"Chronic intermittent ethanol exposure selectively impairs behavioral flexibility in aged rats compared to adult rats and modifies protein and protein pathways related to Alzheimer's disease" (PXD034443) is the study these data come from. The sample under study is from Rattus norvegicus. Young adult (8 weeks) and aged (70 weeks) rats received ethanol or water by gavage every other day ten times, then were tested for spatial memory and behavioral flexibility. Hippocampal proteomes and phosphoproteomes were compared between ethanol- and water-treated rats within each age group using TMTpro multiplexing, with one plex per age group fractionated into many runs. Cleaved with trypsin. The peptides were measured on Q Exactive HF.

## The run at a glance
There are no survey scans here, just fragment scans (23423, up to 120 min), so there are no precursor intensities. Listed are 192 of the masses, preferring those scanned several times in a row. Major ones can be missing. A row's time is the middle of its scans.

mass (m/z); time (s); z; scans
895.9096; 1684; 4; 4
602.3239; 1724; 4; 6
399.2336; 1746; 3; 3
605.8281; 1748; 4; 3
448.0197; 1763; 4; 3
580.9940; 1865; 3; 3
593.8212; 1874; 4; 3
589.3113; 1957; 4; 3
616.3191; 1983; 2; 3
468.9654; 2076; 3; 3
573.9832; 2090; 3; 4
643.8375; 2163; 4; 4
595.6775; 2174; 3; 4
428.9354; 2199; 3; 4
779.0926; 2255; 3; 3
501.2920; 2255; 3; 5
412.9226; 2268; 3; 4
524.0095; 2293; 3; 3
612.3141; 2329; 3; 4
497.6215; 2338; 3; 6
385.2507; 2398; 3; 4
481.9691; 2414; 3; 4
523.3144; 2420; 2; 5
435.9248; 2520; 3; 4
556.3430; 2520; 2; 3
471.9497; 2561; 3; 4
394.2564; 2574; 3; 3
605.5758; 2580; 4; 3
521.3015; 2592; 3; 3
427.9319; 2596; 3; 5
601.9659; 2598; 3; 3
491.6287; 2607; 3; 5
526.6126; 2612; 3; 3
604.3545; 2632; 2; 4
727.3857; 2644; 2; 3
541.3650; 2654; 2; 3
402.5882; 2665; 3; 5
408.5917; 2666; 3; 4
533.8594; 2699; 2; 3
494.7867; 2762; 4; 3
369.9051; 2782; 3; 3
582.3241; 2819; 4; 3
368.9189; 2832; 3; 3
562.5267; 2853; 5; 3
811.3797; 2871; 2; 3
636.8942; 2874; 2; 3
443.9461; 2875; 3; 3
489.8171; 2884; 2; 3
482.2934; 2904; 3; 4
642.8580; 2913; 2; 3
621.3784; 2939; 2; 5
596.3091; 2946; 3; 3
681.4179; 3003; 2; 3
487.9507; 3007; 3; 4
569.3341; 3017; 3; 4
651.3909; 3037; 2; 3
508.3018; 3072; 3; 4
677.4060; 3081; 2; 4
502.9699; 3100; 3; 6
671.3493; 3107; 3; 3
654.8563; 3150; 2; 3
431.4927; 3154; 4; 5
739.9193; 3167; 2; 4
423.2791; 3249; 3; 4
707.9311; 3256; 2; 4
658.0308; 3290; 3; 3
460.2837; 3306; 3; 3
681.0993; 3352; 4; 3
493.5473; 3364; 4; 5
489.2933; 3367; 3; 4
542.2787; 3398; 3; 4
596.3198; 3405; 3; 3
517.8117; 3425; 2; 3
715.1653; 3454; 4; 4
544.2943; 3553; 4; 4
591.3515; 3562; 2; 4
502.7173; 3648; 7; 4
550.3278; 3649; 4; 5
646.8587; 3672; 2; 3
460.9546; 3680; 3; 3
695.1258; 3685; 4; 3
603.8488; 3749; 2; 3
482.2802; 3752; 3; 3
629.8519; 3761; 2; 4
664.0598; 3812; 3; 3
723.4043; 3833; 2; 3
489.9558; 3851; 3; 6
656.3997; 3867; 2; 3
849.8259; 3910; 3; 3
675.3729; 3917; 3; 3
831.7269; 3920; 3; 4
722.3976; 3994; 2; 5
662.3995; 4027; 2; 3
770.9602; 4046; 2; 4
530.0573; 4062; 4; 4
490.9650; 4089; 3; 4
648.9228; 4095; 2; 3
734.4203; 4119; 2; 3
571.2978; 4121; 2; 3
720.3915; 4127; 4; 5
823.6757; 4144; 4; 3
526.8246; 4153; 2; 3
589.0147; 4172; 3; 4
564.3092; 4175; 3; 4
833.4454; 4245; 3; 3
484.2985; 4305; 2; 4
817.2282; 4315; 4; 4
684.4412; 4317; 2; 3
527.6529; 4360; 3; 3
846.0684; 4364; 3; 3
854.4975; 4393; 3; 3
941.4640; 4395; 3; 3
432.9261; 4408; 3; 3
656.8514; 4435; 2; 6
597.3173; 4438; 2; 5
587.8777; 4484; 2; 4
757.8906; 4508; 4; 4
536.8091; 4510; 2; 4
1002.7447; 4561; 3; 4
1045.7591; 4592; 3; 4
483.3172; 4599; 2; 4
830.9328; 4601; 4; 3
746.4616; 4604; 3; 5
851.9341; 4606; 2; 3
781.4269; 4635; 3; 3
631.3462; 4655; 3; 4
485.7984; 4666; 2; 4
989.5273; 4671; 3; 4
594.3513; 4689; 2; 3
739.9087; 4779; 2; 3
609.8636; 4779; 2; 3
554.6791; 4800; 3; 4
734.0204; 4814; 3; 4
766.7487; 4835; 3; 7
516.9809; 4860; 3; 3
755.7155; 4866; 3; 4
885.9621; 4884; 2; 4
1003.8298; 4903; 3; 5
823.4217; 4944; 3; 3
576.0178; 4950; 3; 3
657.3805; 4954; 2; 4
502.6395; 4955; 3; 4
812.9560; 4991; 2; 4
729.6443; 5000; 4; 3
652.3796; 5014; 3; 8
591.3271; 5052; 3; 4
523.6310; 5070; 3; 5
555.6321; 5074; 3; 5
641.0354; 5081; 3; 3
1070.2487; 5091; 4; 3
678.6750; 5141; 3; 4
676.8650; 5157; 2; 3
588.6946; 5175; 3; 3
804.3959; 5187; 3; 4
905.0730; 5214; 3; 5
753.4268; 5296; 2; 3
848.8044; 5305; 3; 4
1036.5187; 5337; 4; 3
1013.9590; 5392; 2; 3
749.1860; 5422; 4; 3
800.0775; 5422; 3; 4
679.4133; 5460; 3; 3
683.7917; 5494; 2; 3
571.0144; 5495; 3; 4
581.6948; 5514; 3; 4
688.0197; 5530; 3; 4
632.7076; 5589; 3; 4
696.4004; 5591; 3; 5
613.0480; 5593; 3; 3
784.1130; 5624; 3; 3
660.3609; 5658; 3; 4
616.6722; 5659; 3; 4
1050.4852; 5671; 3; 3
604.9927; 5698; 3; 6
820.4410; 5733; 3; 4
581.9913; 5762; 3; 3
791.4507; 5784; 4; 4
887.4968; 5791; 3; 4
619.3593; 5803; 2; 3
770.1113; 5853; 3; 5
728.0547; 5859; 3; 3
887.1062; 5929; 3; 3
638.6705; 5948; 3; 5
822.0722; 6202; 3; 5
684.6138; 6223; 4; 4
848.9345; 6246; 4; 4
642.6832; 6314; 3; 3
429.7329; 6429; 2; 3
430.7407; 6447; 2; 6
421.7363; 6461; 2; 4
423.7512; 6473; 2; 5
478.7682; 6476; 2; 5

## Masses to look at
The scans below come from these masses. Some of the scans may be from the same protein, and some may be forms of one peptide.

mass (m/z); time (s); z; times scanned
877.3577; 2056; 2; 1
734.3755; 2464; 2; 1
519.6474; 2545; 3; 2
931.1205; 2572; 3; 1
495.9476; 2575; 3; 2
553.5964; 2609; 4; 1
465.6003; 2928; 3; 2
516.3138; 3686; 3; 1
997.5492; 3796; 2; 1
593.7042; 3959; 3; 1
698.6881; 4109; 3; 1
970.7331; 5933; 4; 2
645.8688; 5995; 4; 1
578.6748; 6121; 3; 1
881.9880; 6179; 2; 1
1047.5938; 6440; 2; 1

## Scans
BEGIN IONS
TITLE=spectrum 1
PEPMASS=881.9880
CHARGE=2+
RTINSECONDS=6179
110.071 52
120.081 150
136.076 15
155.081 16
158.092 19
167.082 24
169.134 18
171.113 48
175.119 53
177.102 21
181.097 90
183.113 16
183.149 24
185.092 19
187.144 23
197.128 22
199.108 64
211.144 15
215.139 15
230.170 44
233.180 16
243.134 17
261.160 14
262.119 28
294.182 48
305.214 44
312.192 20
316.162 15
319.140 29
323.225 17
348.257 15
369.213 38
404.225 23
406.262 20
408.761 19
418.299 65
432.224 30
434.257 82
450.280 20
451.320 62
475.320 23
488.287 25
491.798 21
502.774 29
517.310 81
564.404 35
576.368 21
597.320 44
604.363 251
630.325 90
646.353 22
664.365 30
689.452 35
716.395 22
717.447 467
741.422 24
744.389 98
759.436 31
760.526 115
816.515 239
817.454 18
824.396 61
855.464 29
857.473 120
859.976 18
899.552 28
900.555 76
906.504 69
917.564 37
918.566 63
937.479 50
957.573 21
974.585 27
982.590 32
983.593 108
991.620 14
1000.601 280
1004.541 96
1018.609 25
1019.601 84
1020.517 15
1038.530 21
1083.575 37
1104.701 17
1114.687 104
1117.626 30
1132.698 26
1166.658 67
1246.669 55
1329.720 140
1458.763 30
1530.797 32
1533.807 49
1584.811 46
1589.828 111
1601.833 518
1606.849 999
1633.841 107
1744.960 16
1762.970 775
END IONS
Candidate: [TMTpro]-EYFIFLELATGR, probability 99%
Source protein: CaM kinase-like vesicle-associated protein (Camkv, Q63092)
Peak annotations:
1762.970	parent
120.081	imm F
1329.720	y11
857.473	b4
744.389	b3
1004.541	b5
434.257	b1
517.310	y5
906.504	y8
1166.658	y10
1246.669	b7
175.119	y1
305.214	whole tag
597.320	b2
759.436	y7
1117.626	b6
741.422	y7-H2O
404.225	y4
716.395	a3
646.353	y6
406.262	a1
158.092	y1-NH3
136.076	imm Y
316.162	y3-NH3

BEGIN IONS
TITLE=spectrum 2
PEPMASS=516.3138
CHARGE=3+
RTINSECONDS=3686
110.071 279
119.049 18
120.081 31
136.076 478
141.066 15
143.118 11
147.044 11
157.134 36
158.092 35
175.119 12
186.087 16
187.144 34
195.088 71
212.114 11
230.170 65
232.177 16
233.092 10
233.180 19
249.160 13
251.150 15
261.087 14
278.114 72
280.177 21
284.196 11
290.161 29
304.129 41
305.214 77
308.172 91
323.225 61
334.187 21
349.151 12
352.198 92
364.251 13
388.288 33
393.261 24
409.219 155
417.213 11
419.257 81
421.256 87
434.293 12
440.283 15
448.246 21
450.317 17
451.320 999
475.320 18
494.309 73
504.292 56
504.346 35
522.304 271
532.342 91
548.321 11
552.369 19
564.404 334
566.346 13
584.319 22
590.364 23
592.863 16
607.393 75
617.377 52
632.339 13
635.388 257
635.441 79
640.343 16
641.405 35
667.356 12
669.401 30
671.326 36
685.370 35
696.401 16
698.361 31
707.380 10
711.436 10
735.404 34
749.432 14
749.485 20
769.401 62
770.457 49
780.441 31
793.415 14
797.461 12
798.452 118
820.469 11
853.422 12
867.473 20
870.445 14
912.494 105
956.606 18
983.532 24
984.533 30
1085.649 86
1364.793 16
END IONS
Candidate: TIHGLIYNALK[TMTpro], probability 99%
Source protein: Serine/threonine-protein phosphatase 2A 56 kDa regulatory subunit (Ppp2r5d, A0A8I6A6K6)
Peak annotations:
451.320	y1
136.076	imm Y
564.404	y2
110.071	imm H
522.304	b5
635.388	b6
409.219	b4
798.452	b7
912.494	b8
352.198	b3
308.172	int(IHG)
421.256	int(IHGL)
635.441	y3
305.214	whole tag
607.393	a6
494.309	a5
278.114	int(YN)
195.088	int(HG)
504.292	b5-H2O
617.377	b6-H2O
770.457	a7
158.092	int(NA-CO)
187.144	a2
780.441	b7-H2O
983.532	b9
334.187	b3-H2O
749.485	y4
186.087	int(NA)
251.150	int(IH)
434.293	y1-NH3
349.151	int(YNA)
284.196	int(GLI)

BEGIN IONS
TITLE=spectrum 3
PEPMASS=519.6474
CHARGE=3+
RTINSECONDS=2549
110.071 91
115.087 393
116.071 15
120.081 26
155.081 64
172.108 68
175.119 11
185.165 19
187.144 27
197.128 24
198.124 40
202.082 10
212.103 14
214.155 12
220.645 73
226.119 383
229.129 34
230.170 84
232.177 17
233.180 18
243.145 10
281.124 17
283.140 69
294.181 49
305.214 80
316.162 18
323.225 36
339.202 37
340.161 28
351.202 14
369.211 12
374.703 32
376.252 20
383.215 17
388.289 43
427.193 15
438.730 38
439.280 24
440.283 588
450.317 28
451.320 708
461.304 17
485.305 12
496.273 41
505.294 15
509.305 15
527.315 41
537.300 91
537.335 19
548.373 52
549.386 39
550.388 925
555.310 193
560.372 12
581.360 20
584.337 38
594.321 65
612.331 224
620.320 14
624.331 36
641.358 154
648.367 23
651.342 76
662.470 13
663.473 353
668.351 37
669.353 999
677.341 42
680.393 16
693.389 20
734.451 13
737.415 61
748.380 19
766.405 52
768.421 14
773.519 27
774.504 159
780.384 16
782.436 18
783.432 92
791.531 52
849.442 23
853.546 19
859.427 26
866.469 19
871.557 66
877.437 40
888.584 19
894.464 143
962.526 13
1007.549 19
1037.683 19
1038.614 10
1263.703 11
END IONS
Candidate: [TMTpro]-YSGGPQIVK[TMTpro], probability 99%
Source protein: Serine/threonine-protein phosphatase 2A 56 kDa regulatory subunit (Ppp2r5d, A0A8I6A6K6)
Peak annotations:
669.353	b4
550.388	y2
451.320	y1
440.283	a1
226.119	int(PQ)
663.473	y3
612.331	b3
555.310	b2
774.504	y4-NH3
641.358	a4
894.464	b6
537.300	b2-H2O
305.214	whole tag
651.342	b4-H2O
283.140	int(GPQ)
871.557	y5-NH3
594.321	b3-H2O
155.081	int(GP)
791.531	y4
766.405	b5
527.315	a2
877.437	b6-NH3
198.124	int(PQ-CO)
584.337	a3
339.202	int(PQI)
340.161	int(GGPQ)
773.519	y4-H2O
866.469	a6
888.584	y5
1007.549	b7
212.103	int(GGP)
202.082	int(SGG)

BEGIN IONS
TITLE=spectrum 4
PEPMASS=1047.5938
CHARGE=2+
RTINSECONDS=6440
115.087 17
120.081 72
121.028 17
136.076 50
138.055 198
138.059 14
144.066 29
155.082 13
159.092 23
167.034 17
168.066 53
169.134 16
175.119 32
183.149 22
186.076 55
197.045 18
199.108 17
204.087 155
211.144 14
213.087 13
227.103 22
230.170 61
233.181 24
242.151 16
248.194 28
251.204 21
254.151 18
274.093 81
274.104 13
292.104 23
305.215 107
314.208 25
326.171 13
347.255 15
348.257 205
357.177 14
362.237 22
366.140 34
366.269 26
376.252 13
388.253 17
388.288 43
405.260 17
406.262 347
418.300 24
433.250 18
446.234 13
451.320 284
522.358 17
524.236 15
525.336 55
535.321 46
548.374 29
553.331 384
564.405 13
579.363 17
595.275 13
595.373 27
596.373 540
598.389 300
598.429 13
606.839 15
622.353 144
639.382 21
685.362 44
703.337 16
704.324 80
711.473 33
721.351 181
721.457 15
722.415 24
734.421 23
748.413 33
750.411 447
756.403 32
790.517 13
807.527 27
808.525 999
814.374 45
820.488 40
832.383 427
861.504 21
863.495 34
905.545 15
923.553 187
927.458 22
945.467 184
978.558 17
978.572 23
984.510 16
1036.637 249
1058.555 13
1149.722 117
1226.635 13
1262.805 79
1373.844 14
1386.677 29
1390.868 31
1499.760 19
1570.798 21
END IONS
Candidate: [TMTpro]-TFC[Trioxidation]QLILDPIFK[TMTpro], probability 90%
Source protein: Elongation factor 2 (Eef2, P05197)
Peak annotations:
808.525	y4
832.383	b4
553.331	b2
406.262	b1
598.389	y2
451.320	y1
1036.637	y6
923.553	y5
945.467	b5
1149.722	y7
305.215	whole tag
704.324	b3
1262.805	y8
120.081	imm F
525.336	a2
535.321	b2-H2O
814.374	b4-H2O
711.473	y3
1390.868	y9
927.458	b5-H2O
183.149	int(PI-CO)
242.151	int(QL)
905.545	y5-H2O
211.144	int(PI)
1373.844	y9-NH3
213.087	int(DP)
1058.555	b6
790.517	y4-H2O
326.171	int(LDP)

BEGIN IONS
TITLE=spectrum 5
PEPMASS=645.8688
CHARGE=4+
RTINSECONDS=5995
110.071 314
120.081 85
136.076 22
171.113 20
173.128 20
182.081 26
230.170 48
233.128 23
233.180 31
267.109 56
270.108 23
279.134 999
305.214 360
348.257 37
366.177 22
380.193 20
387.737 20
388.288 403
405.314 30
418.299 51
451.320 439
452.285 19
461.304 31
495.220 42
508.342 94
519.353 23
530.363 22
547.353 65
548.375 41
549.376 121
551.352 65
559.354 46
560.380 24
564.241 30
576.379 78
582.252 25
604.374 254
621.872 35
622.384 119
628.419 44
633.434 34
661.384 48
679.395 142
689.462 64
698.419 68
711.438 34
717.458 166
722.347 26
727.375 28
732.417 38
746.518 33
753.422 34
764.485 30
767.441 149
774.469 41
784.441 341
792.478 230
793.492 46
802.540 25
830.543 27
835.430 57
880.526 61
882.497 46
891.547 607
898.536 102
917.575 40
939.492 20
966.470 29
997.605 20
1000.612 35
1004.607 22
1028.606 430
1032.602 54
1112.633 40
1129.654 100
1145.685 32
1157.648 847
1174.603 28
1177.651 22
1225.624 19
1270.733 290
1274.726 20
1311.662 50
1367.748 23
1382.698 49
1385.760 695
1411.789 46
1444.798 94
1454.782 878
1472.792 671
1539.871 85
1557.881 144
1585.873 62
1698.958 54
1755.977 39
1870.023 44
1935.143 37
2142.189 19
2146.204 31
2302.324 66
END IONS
Candidate: [TMTpro]-LSSSIVHEIDSILGNK[TMTpro]PY, probability 99%
Source protein: Voltage-gated potassium channel subunit beta-2 (Kcnab2, P62483)
Peak annotations:
279.134	y2
1454.782	b11-H2O
1157.648	b8
1385.760	b10
1472.792	b11
891.547	b6
1028.606	b7
305.214	whole tag
784.441	b12-H2O(2+)
110.071	imm H
1270.733	b9
604.374	int(GNK[TMTpro])
792.478	b5
717.458	int(LGNK[TMTpro])
1557.881	a12
679.395	b4
1129.654	a8
1444.798	a11
2302.324	b16
547.353	int(NK[TMTpro])
1585.873	b12
267.109	int(HE)
1698.958	b13
418.299	b1
661.384	b4-H2O
882.497	y5
1870.023	b15
495.220	int(HEID)
774.469	b5-H2O
1755.977	b14
1000.612	a7
711.438	y3
764.485	a5
182.081	y1
1367.748	b10-H2O
366.177	int(VHE)
530.363	int(K[TMTpro]P)
136.076	imm Y
171.113	int(LG)
380.193	int(HEI)

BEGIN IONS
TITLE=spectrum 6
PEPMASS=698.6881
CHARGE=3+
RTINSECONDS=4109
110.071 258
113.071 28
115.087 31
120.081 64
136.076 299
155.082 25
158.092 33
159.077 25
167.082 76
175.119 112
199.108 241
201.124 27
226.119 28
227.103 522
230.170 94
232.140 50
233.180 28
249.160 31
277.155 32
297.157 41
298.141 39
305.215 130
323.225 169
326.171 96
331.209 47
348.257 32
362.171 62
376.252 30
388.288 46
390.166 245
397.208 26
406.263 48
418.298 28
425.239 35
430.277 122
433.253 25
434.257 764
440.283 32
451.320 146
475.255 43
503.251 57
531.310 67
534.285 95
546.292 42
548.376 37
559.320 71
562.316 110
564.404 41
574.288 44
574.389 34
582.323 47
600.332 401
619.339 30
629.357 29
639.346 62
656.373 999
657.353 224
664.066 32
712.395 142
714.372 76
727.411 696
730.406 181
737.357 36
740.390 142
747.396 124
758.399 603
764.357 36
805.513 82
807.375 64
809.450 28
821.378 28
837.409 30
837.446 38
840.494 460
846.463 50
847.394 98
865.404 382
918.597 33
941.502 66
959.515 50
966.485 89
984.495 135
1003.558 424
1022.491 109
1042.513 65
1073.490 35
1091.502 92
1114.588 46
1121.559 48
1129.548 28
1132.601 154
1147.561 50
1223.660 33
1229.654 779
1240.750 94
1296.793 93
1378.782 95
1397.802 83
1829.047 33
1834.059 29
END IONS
Candidate: [TMTpro]-EP[Oxidation]C[Carbamidomethyl]GTPEYLAPEVVGR, probability 55%
Source protein: CaM kinase-like vesicle-associated protein (Camkv, Q63092), if the peptide is right
Peak annotations:
656.373	y6
1229.654	y11
434.257	b1
727.411	y7
227.103	int(PE)
840.494	y8
1003.558	y9
865.404	b5
136.076	imm Y
390.166	int(PEY)
199.108	int(TP)
1132.601	y10
305.215	whole tag
430.277	y4
175.119	y1
847.394	b5-H2O
326.171	int(PEV)
1091.502	b7
559.320	y5
639.346	y6-NH3
503.251	int(PEYL)
232.140	y2
406.263	a1
331.209	y3
1114.588	y10-H2O
574.288	int(PEYLA)
298.141	int(APE)
764.357	b4
425.239	int(PEVV)
1073.490	b7-H2O
158.092	y1-NH3
277.155	int(YL)
249.160	int(YL-CO)
837.409	a5
397.208	int(APEV)
159.077	int(GT)

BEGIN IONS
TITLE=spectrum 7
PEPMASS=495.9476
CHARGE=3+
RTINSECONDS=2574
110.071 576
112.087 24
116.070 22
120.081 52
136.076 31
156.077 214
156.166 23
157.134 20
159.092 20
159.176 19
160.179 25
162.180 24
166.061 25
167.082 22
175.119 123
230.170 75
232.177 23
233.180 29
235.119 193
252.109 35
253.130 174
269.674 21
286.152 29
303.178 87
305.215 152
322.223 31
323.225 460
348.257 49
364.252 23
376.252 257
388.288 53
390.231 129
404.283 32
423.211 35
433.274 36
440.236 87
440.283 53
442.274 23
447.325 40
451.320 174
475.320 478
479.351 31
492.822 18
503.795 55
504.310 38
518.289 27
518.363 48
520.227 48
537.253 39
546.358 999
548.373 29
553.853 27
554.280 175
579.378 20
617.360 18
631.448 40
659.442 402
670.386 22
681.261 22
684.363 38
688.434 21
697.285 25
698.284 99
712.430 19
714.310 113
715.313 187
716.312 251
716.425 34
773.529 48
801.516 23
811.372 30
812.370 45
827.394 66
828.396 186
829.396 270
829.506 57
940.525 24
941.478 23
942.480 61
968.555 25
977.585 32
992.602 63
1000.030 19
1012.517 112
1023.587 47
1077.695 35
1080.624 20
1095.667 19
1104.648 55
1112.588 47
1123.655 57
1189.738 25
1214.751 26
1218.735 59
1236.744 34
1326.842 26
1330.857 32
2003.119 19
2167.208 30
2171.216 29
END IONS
Candidate: [TMTpro]-AVAILC[Carbamidomethyl]NHQR, probability 99%
Source protein: DNA topoisomerase 1 (Top1, Q9WUL0)
Peak annotations:
546.358	b3
110.071	imm H
475.320	b2
659.442	b4
376.252	b1
554.280	y4
305.215	whole tag
175.119	y1
714.310	y5
440.236	y3
303.178	y2
827.394	y6
348.257	a1
518.363	a3
447.325	a2
631.448	a4
537.253	y4-NH3
252.109	int(NH)
423.211	y3-NH3
286.152	y2-NH3
697.285	y5-NH3
112.087	imm R-NH3

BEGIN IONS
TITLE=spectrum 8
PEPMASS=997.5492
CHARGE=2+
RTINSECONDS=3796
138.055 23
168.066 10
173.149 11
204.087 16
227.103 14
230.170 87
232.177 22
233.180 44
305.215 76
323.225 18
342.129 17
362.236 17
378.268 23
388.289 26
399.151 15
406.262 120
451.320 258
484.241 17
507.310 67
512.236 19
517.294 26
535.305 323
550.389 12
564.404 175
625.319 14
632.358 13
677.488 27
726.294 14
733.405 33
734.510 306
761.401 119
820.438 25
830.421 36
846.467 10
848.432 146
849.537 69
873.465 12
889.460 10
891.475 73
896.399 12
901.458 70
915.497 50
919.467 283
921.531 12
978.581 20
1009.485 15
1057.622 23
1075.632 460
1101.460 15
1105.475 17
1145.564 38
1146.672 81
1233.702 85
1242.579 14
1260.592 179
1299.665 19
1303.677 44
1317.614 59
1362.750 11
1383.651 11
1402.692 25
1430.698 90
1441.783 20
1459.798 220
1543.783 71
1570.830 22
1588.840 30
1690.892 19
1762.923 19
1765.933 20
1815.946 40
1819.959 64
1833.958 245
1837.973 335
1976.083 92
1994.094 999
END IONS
Candidate: [TMTpro]-TEPESAPEN[Deamidated]GILK[TMTpro], probability 99%
Source protein: Arpp-21 protein (Arpp21, A6I3K4)
Peak annotations:
1994.094	parent
1075.632	y7
535.305	b2
734.510	y4
919.467	b6
451.320	y1
1459.798	y11
1260.592	b9
564.404	y2
848.432	b5
406.262	b1
761.401	b4
1430.698	b11
1233.702	y9
1146.672	y8
305.215	whole tag
891.475	a6
1543.783	b12
901.458	b6-H2O
849.537	y5
507.310	a2
1317.614	b10
1145.564	b8
830.421	b5-H2O
733.405	a4
1588.840	y12
677.488	y3
517.294	b2-H2O
820.438	a5
378.268	a1
1057.622	y7-H2O
1570.830	y12-H2O
1441.783	y11-H2O
978.581	y6
512.236	int(PEN[Deamidated]GI)
342.129	int(PEN[Deamidated])
399.151	int(PEN[Deamidated]G)
227.103	int(EP)
1242.579	b9-H2O
625.319	int(PEN[Deamidated]GIL)
632.358	b3
1362.750	y10

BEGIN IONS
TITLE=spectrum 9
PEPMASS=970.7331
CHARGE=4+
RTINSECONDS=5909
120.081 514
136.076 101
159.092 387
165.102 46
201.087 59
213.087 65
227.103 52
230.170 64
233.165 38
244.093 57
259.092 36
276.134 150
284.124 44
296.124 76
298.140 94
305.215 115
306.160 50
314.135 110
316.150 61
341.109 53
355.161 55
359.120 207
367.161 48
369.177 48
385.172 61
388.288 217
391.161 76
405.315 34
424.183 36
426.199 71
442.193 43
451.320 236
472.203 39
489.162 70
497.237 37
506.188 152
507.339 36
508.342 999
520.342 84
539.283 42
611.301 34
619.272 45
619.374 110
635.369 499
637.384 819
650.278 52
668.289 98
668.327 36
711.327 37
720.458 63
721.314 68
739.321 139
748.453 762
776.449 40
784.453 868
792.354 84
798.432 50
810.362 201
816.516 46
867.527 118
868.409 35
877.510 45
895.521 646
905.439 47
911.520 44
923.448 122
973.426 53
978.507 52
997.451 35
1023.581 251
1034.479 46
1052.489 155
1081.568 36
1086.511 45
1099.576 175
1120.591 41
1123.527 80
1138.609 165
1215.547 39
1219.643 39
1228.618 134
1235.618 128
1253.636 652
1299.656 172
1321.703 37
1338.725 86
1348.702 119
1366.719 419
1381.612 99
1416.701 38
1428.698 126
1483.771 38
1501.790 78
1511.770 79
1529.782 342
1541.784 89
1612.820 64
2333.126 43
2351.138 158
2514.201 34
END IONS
Candidate: K[TMTpro]SDLFQDDLYPDTAGPEAALEAEEWFEGK[TMTpro], probability 99%
Source protein: Coronin (Coro1c, A6J220)
Peak annotations:
508.342	y2
784.453	y4
637.384	y3
748.453	b4
1253.636	b8
895.521	b5
120.081	imm F
635.369	b3
1366.719	b9
159.092	imm W
1529.782	b10
1023.581	b6
451.320	y1
359.120	int(QDD)
1099.576	y6
1299.656	y8
1138.609	b7
2351.138	y19
506.188	int(FQDD)
276.134	int(FQ)
1228.618	y7
1235.618	b8-H2O
1428.698	y9
1348.702	b9-H2O
867.527	a5
305.215	whole tag
619.374	y3-H2O
314.135	int(PDT)
136.076	imm Y
298.140	int(PEA)
1541.784	y10
1338.725	a9
520.342	b2
1511.770	b10-H2O
1501.790	a10
391.161	int(FQD)
296.124	int(PDT-H2O)
213.087	int(PD)
1612.820	y11
720.458	a4
316.150	int(SDL)
385.172	int(PDTA)
201.087	int(EA)
244.093	int(QD)
355.161	int(AGPE)
227.103	int(PE)
369.177	int(PEAA)
877.510	b5-H2O
284.124	int(GPE)
442.193	int(PDTAG)
2333.126	y19-H2O
1120.591	b7-H2O
472.203	int(QDDL)
1081.568	y6-H2O
259.092	int(EE)
2514.201	y20
611.301	int(PEAALE)
405.315	a1

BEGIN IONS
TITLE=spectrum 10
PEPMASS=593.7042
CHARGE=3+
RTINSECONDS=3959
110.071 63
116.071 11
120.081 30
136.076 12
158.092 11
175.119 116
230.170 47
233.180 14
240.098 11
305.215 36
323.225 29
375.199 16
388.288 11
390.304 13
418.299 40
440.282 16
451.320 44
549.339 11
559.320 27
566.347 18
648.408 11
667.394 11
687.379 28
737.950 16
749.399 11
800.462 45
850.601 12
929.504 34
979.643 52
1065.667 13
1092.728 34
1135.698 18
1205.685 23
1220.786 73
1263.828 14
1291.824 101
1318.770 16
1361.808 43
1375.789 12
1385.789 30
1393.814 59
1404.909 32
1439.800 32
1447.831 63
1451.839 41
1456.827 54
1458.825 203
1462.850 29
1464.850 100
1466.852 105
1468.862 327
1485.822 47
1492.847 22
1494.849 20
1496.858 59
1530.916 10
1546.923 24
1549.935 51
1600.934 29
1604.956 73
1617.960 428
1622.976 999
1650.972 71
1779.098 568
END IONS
Candidate: [TMTpro]-LK[TMTpro]ELQAIAER, probability 99%
Source protein: Voltage-gated potassium channel subunit beta-2 (Kcnab2, P62483)
Peak annotations:
1779.098	parent
175.119	y1
1291.824	b6
1220.786	b5
979.643	b3
800.462	y7
1361.808	y9
418.299	b1
305.215	whole tag
929.504	y8
1092.728	b4
1404.909	b7
687.379	y6
559.320	y5
375.199	y3
1263.828	a6
390.304	a1
850.601	b2
158.092	y1-NH3

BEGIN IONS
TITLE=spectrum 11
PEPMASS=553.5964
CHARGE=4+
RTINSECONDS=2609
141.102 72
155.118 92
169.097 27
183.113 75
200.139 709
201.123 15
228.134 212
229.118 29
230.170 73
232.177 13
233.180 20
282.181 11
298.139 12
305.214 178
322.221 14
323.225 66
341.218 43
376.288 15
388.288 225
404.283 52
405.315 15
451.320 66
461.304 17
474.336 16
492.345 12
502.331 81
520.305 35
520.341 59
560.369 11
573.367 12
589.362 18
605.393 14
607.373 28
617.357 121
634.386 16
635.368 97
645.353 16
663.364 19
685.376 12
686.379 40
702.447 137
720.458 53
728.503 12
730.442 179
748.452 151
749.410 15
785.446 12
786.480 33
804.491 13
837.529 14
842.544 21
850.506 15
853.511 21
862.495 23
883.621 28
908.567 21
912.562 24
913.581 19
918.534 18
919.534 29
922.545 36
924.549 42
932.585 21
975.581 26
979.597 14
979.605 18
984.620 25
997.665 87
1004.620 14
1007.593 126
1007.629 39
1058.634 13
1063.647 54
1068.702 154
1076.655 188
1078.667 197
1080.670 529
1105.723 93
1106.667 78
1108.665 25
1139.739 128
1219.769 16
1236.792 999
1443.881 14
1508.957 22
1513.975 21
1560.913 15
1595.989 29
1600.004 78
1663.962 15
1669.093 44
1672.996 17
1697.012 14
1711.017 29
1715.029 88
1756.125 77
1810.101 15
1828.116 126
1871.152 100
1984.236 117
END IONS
Candidate: NILDSK[TMTpro]PAANK[TMTpro]K[TMTpro], probability 99%
Source protein: Coronin (Coro1c, A6J220)
Peak annotations:
1236.792	y6
200.139	a2
228.134	b2
305.214	whole tag
1068.702	y4
748.452	int(LDSK[TMTpro])
1139.739	y5
617.357	int(DSK[TMTpro]-H2O)
1984.236	y10
1871.152	y9
635.368	int(DSK[TMTpro])
997.665	y3
1756.125	y8
451.320	y1
1669.093	y7
341.218	b3
786.480	int(PAANK[TMTpro])
883.621	y2
975.581	b6
1219.769	y6-NH3

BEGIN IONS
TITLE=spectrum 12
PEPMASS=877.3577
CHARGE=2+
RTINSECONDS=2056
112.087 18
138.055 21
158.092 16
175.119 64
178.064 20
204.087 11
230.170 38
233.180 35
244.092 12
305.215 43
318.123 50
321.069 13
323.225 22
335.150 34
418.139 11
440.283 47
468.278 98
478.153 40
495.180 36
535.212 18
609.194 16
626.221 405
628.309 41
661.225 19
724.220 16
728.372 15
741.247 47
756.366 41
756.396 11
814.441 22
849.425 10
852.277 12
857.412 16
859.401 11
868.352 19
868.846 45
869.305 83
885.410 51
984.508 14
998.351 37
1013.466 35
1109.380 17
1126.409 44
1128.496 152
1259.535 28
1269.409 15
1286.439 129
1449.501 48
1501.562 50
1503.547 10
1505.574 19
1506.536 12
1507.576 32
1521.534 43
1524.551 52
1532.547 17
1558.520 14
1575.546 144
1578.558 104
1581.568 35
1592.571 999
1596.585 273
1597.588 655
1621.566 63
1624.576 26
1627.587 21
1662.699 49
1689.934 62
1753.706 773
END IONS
Candidate: [TMTpro]-YC[Carbamidomethyl]QEQDMC[Carbamidomethyl]C[Carbamidomethyl]R, probability 99%
Source protein: Tubulointerstitial nephritis antigen-like (Tinagl1, Q9EQT5)
Peak annotations:
1753.706	parent
626.221	y4
1128.496	b6
1286.439	y9
468.278	b1
869.305	y6
175.119	y1
885.410	b4
318.123	y2-NH3
741.247	y5
440.283	a1
868.846	parent-NH3(2+)
1126.409	y8
305.215	whole tag
756.366	b3
628.309	b2
478.153	y3-NH3
998.351	y7
495.180	y3
1013.466	b5
335.150	y2
1259.535	b7
868.352	parent-H2O(2+)
112.087	imm R-NH3
1109.380	y8-NH3
158.092	y1-NH3
609.194	y4-NH3
857.412	a4
724.220	y5-NH3
1269.409	y9-NH3
728.372	a3
852.277	y6-NH3
418.139	int(C[Carbamidomethyl]QE)

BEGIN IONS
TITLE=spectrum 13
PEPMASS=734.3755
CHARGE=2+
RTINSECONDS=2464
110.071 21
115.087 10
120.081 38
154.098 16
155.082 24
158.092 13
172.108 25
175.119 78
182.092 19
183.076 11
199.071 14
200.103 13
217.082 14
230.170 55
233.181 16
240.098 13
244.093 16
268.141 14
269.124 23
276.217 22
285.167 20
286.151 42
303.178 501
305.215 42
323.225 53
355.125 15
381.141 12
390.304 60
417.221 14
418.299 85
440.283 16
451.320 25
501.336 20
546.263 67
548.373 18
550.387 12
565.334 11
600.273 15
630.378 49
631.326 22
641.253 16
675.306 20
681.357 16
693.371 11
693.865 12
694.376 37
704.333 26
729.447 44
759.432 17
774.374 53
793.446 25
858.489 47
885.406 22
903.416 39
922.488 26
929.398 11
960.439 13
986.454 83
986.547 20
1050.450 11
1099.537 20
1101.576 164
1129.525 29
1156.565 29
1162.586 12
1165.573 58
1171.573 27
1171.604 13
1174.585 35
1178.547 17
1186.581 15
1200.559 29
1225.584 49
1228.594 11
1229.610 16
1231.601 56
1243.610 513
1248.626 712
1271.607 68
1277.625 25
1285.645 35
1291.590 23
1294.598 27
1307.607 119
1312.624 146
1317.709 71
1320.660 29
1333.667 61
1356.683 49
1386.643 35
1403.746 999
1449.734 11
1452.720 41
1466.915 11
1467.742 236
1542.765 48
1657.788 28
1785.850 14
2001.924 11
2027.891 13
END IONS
Candidate: [TMTpro]-LM[Oxidation]EVEQDQR, probability 99%
Source protein: CaM kinase-like vesicle-associated protein (Camkv, Q63092)
Peak annotations:
303.178	y2
1467.742	parent
1101.576	b7-CH4SO
418.299	b1
986.454	y8-CH4SO
175.119	y1
546.263	y4
390.304	a1
1165.573	b7
774.374	y6
630.378	b3-CH4SO
858.489	b5-CH4SO
729.447	b4-CH4SO
286.151	y2-NH3
305.215	whole tag
903.416	y7
694.376	b3
922.488	b5
793.446	b4
885.406	y7-H2O
501.336	b2-CH4SO
285.167	y2-H2O
986.547	b6-CH4SO
675.306	y5
158.092	y1-NH3
1050.450	y8
565.334	b2

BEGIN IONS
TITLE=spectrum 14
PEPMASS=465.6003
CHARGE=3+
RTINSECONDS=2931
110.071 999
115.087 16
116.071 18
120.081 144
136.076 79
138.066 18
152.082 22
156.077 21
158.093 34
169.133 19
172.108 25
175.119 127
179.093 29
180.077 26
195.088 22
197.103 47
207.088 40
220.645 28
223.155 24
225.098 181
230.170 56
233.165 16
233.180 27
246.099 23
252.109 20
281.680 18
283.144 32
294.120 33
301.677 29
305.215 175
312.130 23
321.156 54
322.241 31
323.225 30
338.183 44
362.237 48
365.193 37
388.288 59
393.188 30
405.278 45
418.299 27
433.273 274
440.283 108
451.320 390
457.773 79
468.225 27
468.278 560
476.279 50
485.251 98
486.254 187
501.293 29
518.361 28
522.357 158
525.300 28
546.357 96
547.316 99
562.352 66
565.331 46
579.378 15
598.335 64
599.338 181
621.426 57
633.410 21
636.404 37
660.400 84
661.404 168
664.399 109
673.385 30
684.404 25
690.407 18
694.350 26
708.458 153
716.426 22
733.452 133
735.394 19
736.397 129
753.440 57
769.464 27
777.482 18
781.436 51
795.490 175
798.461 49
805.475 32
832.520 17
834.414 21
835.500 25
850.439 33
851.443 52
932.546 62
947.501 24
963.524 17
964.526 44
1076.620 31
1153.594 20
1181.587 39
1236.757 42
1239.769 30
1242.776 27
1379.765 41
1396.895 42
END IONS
Candidate: [TMTpro]-QINHIFYR, probability 99%
Source protein: Serine/threonine-protein phosphatase 2A 56 kDa regulatory subunit (Ppp2r5d, A0A8I6A6K6)
Peak annotations:
110.071	imm H
433.273	b1
305.215	whole tag
120.081	imm F
175.119	y1
485.251	y3
546.357	b2
660.400	b3
136.076	imm Y
598.335	y4
321.156	y2-NH3
405.278	a1
338.183	y2
365.193	int(INH)
158.093	y1-NH3
518.361	a2
468.225	y3-NH3
735.394	y5

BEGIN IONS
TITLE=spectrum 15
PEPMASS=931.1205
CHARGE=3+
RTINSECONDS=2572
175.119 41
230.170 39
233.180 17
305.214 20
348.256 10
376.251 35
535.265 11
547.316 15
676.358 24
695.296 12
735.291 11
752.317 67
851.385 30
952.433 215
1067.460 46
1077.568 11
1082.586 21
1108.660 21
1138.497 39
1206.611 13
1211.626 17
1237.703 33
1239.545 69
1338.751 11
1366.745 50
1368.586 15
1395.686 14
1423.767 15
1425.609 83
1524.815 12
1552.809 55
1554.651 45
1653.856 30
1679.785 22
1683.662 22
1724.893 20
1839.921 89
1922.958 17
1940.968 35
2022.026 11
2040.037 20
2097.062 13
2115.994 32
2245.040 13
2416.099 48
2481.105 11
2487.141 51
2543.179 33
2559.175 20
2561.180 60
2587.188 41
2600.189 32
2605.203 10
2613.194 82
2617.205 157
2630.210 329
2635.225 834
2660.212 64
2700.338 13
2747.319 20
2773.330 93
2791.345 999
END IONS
Candidate: [TMTpro]-AGNEK[TMTpro]EEGETADTVGC[Carbamidomethyl]C[Carbamidomethyl]SLR, probability 99%
Source protein: DNA topoisomerase 1 (Top1, Q9WUL0)
Peak annotations:
2791.345	parent
952.433	y8
1839.921	b12
1425.609	y13
1239.545	y11
752.317	y6
1552.809	b9
2487.141	b18-NH3
1366.745	b7
2416.099	y19
1067.460	y9
1554.651	y14
175.119	y1
1138.497	y10
1940.968	b13
376.251	b1
1237.703	b6
2600.189	b19-NH3
2115.994	y16
1653.856	b10
851.385	y7
676.358	b4
1108.660	b5
2040.037	b14
305.214	whole tag
1724.893	b11
1922.958	b13-H2O
1423.767	b8
547.316	b3
1368.586	y12
2097.062	b15
2245.040	y17
1524.815	a9
695.296	y5
2022.026	b14-H2O
1338.751	a7
535.265	y4
735.291	y6-NH3
348.256	a1

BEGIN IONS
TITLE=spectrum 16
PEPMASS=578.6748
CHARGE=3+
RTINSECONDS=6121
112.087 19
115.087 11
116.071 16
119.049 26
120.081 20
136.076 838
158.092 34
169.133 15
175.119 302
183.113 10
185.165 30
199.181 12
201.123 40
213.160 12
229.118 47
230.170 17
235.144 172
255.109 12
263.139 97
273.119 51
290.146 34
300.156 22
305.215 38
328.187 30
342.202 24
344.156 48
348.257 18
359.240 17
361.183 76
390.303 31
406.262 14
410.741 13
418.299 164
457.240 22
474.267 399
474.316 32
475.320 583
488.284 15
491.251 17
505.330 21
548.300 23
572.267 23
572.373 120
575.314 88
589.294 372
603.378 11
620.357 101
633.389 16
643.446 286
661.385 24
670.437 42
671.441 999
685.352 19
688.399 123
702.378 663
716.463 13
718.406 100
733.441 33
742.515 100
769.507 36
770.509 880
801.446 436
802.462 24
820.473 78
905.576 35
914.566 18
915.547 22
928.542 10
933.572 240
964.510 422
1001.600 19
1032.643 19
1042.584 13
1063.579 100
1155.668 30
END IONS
Candidate: [TMTpro]-LGPVVYVLDLADR, probability 99%
Source protein: E3 ubiquitin-protein ligase MARCHF5 (Marchf5, B0BNF6)
Peak annotations:
671.441	b4
770.509	b5
136.076	imm Y
702.378	y6
475.320	b2
801.446	y7
964.510	y8
474.267	y4
589.294	y5
175.119	y1
643.446	a4
933.572	b6
235.144	int(VY-CO)
418.299	b1
572.373	b3
742.515	a5
1063.579	y9
263.139	int(VY)
361.183	y3
273.119	y2-NH3
344.156	y3-NH3
229.118	int(LD)
201.123	int(LD-CO)
305.215	whole tag
905.576	a6
158.092	y1-NH3
290.146	y2
390.303	a1
185.165	int(VL-CO)
328.187	int(VLD)
342.202	int(LDL)
572.267	y5-NH3
457.240	y4-NH3
300.156	int(DLA)
112.087	imm R-NH3
685.352	y6-NH3
1032.643	b7
491.251	int(YVLD)
213.160	int(VL)

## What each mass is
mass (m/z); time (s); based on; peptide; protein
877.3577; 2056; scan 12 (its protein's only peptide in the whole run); [TMTpro]-YC[Carbamidomethyl]QEQDMC[Carbamidomethyl]C[Carbamidomethyl]R; Tinagl1 (rests on one peptide)
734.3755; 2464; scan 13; [TMTpro]-LM[Oxidation]EVEQDQR; Camkv
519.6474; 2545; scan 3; [TMTpro]-YSGGPQIVK[TMTpro]; Ppp2r5d
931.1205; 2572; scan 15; [TMTpro]-AGNEK[TMTpro]EEGETADTVGC[Carbamidomethyl]C[Carbamidomethyl]SLR; Top1
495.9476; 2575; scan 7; [TMTpro]-AVAILC[Carbamidomethyl]NHQR; Top1
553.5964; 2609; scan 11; NILDSK[TMTpro]PAANK[TMTpro]K[TMTpro]; Coro1c
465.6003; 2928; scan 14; [TMTpro]-QINHIFYR; Ppp2r5d
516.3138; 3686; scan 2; TIHGLIYNALK[TMTpro]; Ppp2r5d
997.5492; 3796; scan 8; [TMTpro]-TEPESAPEN[Deamidated]GILK[TMTpro]; Arpp21
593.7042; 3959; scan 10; [TMTpro]-LK[TMTpro]ELQAIAER; Kcnab2
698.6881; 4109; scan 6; [TMTpro]-EP[Oxidation]C[Carbamidomethyl]GTPEYLAPEVVGR (uncertain); Camkv, if the peptide is right
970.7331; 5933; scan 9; K[TMTpro]SDLFQDDLYPDTAGPEAALEAEEWFEGK[TMTpro]; Coro1c
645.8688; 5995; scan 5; [TMTpro]-LSSSIVHEIDSILGNK[TMTpro]PY; Kcnab2
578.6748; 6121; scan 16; [TMTpro]-LGPVVYVLDLADR; Marchf5
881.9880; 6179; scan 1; [TMTpro]-EYFIFLELATGR; Camkv
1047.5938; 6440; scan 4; [TMTpro]-TFC[Trioxidation]QLILDPIFK[TMTpro]; Eef2

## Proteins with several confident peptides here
- Scans 1 and 13: 2 peptides of CaM kinase-like vesicle-associated protein (Camkv, Q63092). These scans cover residues 94-105 and 266-274 of its 504 residues. Scan 6 may belong here too.
- Scans 2, 3 and 14: 3 peptides of Serine/threonine-protein phosphatase 2A 56 kDa regulatory subunit (Ppp2r5d, A0A8I6A6K6). These scans cover residues 143-151, 348-355 and 530-540 of its 671 residues.
- Scans 5 and 10: 2 peptides of Voltage-gated potassium channel subunit beta-2 (Kcnab2, P62483). These scans cover residues 289-298 and 343-360 of its 367 residues.
- Scans 7 and 15: 2 peptides of DNA topoisomerase 1 (Top1, Q9WUL0). These scans cover residues 491-510 and 627-636 of its 767 residues.
- Scans 9 and 11: 2 peptides of Coronin (Coro1c, A6J220). These scans cover residues 353-381 and 408-419 of its 474 residues.